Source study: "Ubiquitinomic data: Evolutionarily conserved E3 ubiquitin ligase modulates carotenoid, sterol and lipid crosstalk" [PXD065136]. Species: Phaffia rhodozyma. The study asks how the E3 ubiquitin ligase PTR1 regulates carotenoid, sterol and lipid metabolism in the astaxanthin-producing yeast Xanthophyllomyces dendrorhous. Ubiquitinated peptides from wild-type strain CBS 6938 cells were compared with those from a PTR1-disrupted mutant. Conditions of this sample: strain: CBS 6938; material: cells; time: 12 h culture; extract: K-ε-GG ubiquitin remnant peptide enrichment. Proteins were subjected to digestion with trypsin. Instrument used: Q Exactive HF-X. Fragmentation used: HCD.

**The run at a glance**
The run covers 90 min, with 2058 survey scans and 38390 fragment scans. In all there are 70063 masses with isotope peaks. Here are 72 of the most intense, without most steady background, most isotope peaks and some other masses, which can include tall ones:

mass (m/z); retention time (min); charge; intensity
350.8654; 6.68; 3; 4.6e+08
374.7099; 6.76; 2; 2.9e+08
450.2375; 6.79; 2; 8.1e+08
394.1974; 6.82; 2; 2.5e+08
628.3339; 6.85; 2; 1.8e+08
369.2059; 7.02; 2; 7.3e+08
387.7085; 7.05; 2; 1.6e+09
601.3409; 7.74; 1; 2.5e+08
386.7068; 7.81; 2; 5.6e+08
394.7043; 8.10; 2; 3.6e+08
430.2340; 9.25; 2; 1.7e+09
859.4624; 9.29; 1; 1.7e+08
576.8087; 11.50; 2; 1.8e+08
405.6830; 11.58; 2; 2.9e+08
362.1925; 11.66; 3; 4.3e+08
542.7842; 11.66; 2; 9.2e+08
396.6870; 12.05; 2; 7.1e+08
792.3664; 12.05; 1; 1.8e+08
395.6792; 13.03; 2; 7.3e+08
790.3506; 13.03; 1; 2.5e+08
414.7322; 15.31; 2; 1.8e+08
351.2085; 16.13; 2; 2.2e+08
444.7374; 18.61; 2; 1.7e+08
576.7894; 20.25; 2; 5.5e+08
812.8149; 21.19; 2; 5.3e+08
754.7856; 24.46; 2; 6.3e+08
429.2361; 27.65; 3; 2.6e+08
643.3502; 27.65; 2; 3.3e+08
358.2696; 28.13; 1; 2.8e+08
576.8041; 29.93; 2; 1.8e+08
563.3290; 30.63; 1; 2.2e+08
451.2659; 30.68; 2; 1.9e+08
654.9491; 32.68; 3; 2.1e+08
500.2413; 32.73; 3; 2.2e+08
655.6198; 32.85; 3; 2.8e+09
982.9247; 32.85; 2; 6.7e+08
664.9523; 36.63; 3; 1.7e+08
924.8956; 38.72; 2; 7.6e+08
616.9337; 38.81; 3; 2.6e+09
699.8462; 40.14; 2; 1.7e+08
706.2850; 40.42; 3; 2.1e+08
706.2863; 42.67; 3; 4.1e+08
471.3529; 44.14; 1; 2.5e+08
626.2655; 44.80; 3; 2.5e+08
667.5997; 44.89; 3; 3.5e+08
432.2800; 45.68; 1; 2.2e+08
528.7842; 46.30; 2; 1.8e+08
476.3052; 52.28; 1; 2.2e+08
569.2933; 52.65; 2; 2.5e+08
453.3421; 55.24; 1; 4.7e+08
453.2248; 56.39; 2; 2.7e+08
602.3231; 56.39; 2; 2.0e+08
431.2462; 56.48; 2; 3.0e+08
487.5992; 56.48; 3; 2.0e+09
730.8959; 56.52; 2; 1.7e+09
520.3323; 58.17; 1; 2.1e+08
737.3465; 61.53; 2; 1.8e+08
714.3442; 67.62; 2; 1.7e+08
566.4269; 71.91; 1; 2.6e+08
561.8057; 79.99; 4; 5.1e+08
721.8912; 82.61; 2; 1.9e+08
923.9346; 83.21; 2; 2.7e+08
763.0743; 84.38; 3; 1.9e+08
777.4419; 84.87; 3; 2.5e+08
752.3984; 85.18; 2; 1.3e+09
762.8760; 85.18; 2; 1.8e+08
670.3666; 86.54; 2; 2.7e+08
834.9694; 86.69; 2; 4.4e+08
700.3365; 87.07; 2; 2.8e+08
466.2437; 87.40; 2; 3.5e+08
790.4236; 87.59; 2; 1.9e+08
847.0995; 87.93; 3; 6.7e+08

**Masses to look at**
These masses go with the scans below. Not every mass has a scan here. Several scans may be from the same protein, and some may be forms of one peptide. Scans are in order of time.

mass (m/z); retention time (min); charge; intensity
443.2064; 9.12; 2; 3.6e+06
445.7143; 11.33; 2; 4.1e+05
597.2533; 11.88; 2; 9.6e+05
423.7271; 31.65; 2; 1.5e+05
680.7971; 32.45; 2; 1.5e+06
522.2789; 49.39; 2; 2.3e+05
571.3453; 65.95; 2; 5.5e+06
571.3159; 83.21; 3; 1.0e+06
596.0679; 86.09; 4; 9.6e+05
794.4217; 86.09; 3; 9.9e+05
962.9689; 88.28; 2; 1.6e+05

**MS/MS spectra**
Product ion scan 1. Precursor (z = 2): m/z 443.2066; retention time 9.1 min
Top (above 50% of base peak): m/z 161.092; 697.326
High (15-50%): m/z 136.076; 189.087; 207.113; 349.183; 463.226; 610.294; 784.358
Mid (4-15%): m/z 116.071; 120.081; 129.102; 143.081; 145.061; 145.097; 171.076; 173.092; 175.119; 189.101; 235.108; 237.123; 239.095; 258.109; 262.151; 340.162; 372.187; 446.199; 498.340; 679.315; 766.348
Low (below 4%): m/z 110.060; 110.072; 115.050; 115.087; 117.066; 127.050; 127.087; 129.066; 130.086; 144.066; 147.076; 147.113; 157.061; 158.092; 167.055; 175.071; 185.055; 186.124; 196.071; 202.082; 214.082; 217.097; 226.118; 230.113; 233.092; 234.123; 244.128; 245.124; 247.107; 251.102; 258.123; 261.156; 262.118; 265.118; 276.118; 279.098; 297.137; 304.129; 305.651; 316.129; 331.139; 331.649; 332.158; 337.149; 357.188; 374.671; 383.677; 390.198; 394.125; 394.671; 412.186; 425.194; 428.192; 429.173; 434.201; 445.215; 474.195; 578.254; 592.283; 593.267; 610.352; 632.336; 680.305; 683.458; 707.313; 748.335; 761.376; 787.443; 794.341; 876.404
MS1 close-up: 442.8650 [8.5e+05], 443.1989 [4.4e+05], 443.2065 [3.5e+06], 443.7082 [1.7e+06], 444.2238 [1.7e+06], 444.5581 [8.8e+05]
Proposed peptides:
  TSSFNSSR	high, 99%
From: Protein phosphatase inhibitor 2 (IPP-2) (A0A0F7SVJ8, Phaffia rhodozyma)
Peak identities:
- y6+, 697.326
- a2+, 161.092
- y4+, 463.226
- y5+, 610.294
- b2+, 189.087
- y7+, 784.358
- y3+, 349.183
- internal SF-CO, 207.113
- b2-H2O+, 171.076
- b3-H2O+, 258.109
- immonium F, 120.081
- y4-NH3+, 446.199
- y1+, 175.119
- y6-H2O++, 340.162
- y6-H2O+, 679.315
- y2+, 262.151
- y7-H2O+, 766.348
- internal SF, 235.108
- y6-NH3+, 680.305
- internal SS-CO, 147.076
- internal SS, 175.071
- y5-NH3+, 593.267
- y2-NH3+, 245.124
- y5++, 305.651
- internal NS, 202.082
- y1-NH3+, 158.092
- internal SS-H2O, 157.061
- y3-NH3+, 332.158
- y4-H2O+, 445.215
- internal FN, 262.118
- internal SF-H2O, 217.097
- y7-H2O++, 383.677
- b3+, 276.118
- y5-H2O+, 592.283
- internal FN-CO, 234.123
- y5-NH3++, 297.137
- precursor-H2O++, 434.201

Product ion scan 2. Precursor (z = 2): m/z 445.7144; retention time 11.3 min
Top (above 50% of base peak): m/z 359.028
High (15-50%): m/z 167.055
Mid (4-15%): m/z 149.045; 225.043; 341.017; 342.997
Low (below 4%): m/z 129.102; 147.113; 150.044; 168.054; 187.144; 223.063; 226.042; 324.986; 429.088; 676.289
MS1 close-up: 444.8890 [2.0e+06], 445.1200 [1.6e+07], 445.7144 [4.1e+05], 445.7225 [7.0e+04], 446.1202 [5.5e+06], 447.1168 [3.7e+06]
Proposed peptides:
  TLEDQER	low, 55%
From: Arm repeat-containing protein (A0A0F7SG09, Phaffia rhodozyma), if the peptide is right
Peak identities:
- a2+, 187.144
- y5+, 676.289

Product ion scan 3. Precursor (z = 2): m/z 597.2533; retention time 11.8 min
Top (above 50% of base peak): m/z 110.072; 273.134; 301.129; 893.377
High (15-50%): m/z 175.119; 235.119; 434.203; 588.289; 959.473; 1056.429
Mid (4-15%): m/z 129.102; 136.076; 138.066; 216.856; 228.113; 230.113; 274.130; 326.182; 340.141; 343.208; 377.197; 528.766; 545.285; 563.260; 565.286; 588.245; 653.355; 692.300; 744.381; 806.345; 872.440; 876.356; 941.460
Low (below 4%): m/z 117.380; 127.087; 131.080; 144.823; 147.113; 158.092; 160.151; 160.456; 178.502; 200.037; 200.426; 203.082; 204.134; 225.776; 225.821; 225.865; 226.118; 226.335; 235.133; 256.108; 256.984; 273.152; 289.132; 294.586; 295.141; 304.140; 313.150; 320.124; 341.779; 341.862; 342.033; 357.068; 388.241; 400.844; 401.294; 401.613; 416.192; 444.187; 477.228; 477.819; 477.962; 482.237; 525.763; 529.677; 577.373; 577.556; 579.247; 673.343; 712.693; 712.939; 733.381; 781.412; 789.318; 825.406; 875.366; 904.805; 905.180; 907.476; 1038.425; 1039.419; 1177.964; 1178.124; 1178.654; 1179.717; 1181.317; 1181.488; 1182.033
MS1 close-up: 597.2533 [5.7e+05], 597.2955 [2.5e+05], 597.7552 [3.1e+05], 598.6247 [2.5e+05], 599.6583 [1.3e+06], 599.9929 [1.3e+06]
Proposed peptides:
  HYSNEGEAMR	high, 99%
From: Protein phosphatase inhibitor 2 (IPP-2) (A0A0F7SVJ8, Phaffia rhodozyma)
Peak identities:
- immonium H, 110.072
- y8+, 893.377
- b2+, 301.129
- a2+, 273.134
- y1+, 175.119
- y5+, 563.260
- precursor-H2O++, 588.245
- y7+, 806.345
- immonium Y, 136.076
- y3+, 377.197
- y8-NH3+, 876.356
- y6+, 692.300
- y8-H2O+, 875.366
- y9-NH3+, 1039.419
- y1-NH3+, 158.092
- y9-H2O+, 1038.425
- y7-NH3+, 789.318
- y2-NH3+, 289.132

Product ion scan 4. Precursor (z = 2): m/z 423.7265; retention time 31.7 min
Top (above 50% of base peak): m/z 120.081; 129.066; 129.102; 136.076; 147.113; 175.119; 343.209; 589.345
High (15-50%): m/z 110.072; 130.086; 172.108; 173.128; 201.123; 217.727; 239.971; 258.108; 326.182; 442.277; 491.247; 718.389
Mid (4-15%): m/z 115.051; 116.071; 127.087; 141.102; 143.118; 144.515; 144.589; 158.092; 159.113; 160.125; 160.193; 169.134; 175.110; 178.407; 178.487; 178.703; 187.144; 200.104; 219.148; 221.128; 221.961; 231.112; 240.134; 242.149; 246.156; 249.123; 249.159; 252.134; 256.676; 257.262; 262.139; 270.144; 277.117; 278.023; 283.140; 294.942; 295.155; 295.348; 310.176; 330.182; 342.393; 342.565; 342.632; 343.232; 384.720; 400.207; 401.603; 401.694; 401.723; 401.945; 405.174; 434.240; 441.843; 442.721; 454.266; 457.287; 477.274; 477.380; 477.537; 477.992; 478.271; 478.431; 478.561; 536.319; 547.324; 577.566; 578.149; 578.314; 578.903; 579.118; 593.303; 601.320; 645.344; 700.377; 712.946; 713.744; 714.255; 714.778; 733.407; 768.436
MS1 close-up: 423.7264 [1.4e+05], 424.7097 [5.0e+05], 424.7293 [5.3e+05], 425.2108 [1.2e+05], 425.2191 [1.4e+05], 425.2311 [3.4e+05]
Proposed peptides:
  GAEFVPAR	high, 99%
From: Arm repeat-containing protein (A0A0F7SG09, Phaffia rhodozyma)
Peak identities:
- y3+, 343.209
- y5+, 589.345
- b2+, 129.066
- immonium F, 120.081
- y1+, 175.119
- y4+, 442.277
- b3+, 258.108
- y6+, 718.389
- y3-NH3+, 326.182
- y6-H2O+, 700.377
- y2+, 246.156
- b4+, 405.174
- y1-NH3+, 158.092

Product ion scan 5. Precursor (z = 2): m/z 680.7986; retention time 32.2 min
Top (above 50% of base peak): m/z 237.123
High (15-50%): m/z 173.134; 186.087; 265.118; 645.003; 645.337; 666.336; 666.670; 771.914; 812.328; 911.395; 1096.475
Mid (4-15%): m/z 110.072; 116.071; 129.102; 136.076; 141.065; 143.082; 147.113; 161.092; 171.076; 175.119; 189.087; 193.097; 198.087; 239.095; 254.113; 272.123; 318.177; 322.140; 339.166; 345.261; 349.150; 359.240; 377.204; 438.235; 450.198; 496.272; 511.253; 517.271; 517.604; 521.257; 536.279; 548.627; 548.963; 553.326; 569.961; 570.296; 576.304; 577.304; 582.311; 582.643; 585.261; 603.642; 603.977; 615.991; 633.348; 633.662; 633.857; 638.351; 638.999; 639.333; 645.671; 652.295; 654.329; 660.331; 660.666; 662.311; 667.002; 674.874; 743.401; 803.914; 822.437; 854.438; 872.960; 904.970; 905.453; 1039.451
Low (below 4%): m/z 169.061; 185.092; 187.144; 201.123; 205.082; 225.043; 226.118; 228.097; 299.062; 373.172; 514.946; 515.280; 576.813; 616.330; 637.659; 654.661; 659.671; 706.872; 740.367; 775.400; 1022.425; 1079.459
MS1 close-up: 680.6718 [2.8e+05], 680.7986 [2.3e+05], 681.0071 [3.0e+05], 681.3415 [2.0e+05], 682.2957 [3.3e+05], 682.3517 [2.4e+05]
Proposed peptides:
  TYGQVC(+57.02)MGSTEK	high, 99%
From: Protein phosphatase (A0A0F7SU59, Phaffia rhodozyma)
Peak identities:
- a2+, 237.123
- y10+, 1096.475
- y7+, 812.328
- y8+, 911.395
- b2+, 265.118
- immonium Y, 136.076
- y5+, 521.257
- y6+, 652.295
- y1-H2O+, 129.102
- b4+, 450.198
- y3+, 377.204
- b3+, 322.140
- internal YGQ, 349.150
- y1+, 147.113
- y9+, 1039.451
- y10-NH3+, 1079.459
- y9-NH3+, 1022.425

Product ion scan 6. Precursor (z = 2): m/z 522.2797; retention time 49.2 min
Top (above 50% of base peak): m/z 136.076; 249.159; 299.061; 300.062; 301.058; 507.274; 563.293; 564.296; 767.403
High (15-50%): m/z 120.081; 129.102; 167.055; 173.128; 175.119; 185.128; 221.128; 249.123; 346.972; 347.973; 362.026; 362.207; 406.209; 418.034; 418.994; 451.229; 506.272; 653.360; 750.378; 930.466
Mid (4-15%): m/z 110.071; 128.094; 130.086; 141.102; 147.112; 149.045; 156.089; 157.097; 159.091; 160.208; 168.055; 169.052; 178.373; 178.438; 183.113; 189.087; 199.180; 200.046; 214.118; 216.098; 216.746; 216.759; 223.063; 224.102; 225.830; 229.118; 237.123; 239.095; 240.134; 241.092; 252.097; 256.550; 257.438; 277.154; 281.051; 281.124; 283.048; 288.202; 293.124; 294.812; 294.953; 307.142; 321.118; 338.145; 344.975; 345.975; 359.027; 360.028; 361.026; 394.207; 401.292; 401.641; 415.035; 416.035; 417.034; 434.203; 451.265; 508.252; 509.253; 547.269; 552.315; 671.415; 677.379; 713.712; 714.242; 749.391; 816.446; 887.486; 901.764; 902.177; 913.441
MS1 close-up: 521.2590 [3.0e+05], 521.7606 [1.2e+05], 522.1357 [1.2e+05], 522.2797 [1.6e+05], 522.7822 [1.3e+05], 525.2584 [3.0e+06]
Proposed peptides:
  LYNTTYLR	high, 99%
From: Arm repeat-containing protein (A0A0F7SG09, Phaffia rhodozyma)
Peak identities:
- y6+, 767.403
- immonium Y, 136.076
- a2+, 249.159
- y1+, 175.119
- y5+, 653.360
- y7+, 930.466
- y6-NH3+, 750.378
- b2+, 277.154
- y4+, 552.315
- y6-H2O+, 749.391
- y3+, 451.265
- y2+, 288.202
- y7-NH3+, 913.441

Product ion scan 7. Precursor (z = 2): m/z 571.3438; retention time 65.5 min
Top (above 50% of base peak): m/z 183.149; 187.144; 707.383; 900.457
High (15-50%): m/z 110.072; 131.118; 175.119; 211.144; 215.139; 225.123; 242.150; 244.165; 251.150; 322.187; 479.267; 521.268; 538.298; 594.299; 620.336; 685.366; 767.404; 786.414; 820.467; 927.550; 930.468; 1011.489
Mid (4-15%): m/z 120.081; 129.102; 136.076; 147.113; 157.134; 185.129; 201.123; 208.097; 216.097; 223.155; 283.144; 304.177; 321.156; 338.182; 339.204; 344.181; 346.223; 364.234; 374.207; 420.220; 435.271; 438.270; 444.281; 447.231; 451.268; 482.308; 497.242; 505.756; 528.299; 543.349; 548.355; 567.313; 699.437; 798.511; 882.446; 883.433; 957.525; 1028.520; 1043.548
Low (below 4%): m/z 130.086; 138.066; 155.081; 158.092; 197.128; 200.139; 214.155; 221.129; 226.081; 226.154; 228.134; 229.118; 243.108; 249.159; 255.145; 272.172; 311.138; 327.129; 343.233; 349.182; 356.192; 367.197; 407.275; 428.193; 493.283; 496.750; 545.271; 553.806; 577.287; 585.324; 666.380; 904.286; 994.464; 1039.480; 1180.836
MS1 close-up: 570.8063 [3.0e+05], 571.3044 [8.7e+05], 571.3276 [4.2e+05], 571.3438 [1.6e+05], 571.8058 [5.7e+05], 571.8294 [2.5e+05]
Proposed peptides:
  TIEVGVVTVPK	fairly high, 90%
From: 20s proteasome subunit (A0A0F7SJQ3, Phaffia rhodozyma)
Peak identities:
- a2+, 187.144
- b2+, 215.139
- y9+, 927.550
- y2+, 244.165
- b3+, 344.181
- y1-H2O+, 129.102
- y7+, 699.437
- y8+, 798.511
- y1+, 147.113
- y5+, 543.349
- y4+, 444.281
- y2-H2O+, 226.154
- y3+, 343.233
- y1-NH3+, 130.086
- b2-H2O+, 197.128
Probably mixed in: PLYFVTASSR, 2+, precursor 570.81. Ions: y1+ 175.119, b2+ 211.144, y3+ 349.182, b3+ 374.207, y4+ 420.220, y5+ 521.268, y6+ 620.336, y7+ 767.404, y8+ 930.468, y9+ 1043.548

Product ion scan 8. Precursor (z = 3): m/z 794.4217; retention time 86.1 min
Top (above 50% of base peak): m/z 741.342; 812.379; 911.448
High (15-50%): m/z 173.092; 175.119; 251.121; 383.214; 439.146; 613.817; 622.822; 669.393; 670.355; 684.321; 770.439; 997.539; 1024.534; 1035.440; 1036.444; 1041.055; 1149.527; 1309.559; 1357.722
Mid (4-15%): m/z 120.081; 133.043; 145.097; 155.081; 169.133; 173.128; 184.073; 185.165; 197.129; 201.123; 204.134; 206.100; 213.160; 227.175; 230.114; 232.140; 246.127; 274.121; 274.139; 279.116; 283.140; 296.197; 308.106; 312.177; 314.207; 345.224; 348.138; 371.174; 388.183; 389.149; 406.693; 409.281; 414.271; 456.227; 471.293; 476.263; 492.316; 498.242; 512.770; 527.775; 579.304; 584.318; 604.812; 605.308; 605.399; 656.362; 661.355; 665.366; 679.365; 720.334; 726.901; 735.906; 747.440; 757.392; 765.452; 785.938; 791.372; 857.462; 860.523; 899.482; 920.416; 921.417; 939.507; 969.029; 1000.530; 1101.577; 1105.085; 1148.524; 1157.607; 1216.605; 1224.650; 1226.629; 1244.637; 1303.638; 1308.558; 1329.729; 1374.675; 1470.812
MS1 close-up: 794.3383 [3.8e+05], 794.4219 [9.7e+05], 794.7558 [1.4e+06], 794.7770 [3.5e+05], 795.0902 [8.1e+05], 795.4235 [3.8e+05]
Proposed peptides:
  ATQSGGVRPFGVSLLVAGWDAHR	high, 99%
From: 20s proteasome subunit (A0A0F7SJQ3, Phaffia rhodozyma)
Peak identities:
- y7+, 812.379
- y6+, 741.342
- y8+, 911.448
- b13-H2O++, 613.817
- y3+, 383.214
- y9+, 1024.534
- b2+, 173.092
- y20++, 1041.055
- b13++, 622.822
- b14-H2O++, 670.355
- y1+, 175.119
- y5+, 684.321
- b14+, 1357.722
- y19++, 997.539
- a2+, 145.097
- y7++, 406.693
- y21++, 1105.085
- y4+, 498.242
- b14++, 679.365
- b13+, 1244.637
- b3-H2O+, 283.140
- b12+, 1157.607
- b2-H2O+, 155.081
- y8++, 456.227
- b15+, 1470.812
- b12++, 579.304
- b15++, 735.906
- b13-H2O+, 1226.629
- internal SLL-H2O, 296.197
- b8+, 757.392
- internal LV-CO, 185.165
- y6++, 371.174
- internal LV, 213.160
- b15-H2O++, 726.901
- internal SL, 201.123
- internal TQ, 230.114
- y2+, 312.177
- b4+, 388.183
- y11+, 1224.650
- y9++, 512.770
- a14+, 1329.729
- immonium F, 120.081
- internal SLL, 314.207
- internal SL-CO, 173.128
- y18++, 969.029
- internal LL, 227.175

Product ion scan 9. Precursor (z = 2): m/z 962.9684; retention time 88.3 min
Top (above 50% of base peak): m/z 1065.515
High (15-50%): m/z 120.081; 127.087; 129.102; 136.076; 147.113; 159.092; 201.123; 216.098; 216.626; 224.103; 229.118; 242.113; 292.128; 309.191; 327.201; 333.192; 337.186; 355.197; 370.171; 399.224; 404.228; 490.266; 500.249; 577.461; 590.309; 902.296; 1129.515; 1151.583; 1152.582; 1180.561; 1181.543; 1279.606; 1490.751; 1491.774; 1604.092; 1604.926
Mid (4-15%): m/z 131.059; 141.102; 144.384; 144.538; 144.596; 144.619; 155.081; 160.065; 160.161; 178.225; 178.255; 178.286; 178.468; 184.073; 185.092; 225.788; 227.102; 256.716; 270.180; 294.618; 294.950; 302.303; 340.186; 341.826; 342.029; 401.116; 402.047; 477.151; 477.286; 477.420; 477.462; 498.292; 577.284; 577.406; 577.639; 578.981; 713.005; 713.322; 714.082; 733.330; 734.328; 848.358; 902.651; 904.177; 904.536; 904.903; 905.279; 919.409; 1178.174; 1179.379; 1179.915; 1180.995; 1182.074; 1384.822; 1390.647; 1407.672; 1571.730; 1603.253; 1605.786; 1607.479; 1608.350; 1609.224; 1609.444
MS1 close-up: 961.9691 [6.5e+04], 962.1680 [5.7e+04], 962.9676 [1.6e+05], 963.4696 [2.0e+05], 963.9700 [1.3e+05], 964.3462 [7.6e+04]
Proposed peptides:
  GPSLYQVDPSGSFWAWK	high, 99%
From: 20s proteasome subunit (A0A0F7SJQ3, Phaffia rhodozyma)
Peak identities:
- y9+, 1065.515
- b3+, 242.113
- a4+, 327.201
- y1-H2O+, 129.102
- immonium Y, 136.076
- immonium F, 120.081
- b3-H2O+, 224.103
- immonium W, 159.092
- b4-H2O+, 337.186
- y11+, 1279.606
- y4+, 590.309
- internal GSF, 292.128
- y1+, 147.113
- y3+, 404.228
- y2+, 333.192
- b4+, 355.197
- b5-H2O+, 500.249
- a2+, 127.087
- y12-NH3+, 1390.647
- y12+, 1407.672
- b2+, 155.081

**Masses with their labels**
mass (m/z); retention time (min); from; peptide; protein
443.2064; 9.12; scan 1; TSSFNSSR; Protein phosphatase inhibitor 2 (IPP-2) (A0A0F7SVJ8)
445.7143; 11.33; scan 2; TLEDQER (uncertain); Arm repeat-containing protein (A0A0F7SG09), if the peptide is right
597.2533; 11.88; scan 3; HYSNEGEAMR; Protein phosphatase inhibitor 2 (IPP-2) (A0A0F7SVJ8)
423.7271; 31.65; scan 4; GAEFVPAR; Arm repeat-containing protein (A0A0F7SG09)
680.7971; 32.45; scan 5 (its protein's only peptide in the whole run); TYGQVC(+57.02)MGSTEK; Protein phosphatase (A0A0F7SU59) (rests on one peptide)
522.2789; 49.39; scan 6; LYNTTYLR; Arm repeat-containing protein (A0A0F7SG09)
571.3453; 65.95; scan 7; TIEVGVVTVPK; 20s proteasome subunit (A0A0F7SJQ3)
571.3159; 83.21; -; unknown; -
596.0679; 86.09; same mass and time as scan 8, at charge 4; ATQSGGVRPFGVSLLVAGWDAHR; 20s proteasome subunit (A0A0F7SJQ3)
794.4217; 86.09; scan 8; ATQSGGVRPFGVSLLVAGWDAHR; 20s proteasome subunit (A0A0F7SJQ3)
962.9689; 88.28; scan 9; GPSLYQVDPSGSFWAWK; 20s proteasome subunit (A0A0F7SJQ3)

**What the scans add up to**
- Scans 1 and 3: 2 peptides of Protein phosphatase inhibitor 2 (IPP-2) (A0A0F7SVJ8, Phaffia rhodozyma). These scans cover residues 160-167 and 218-227 of its 284 residues.
- Scans 4 and 6: 2 peptides of Arm repeat-containing protein (A0A0F7SG09, Phaffia rhodozyma). These scans cover residues 910-917 and 1132-1139 of its 1170 residues. Scan 2 may belong here too.
- Scans 7, 8 and 9: 3 peptides of 20s proteasome subunit (A0A0F7SJQ3, Phaffia rhodozyma). These scans cover residues 125-164 and 212-222 of its 252 residues.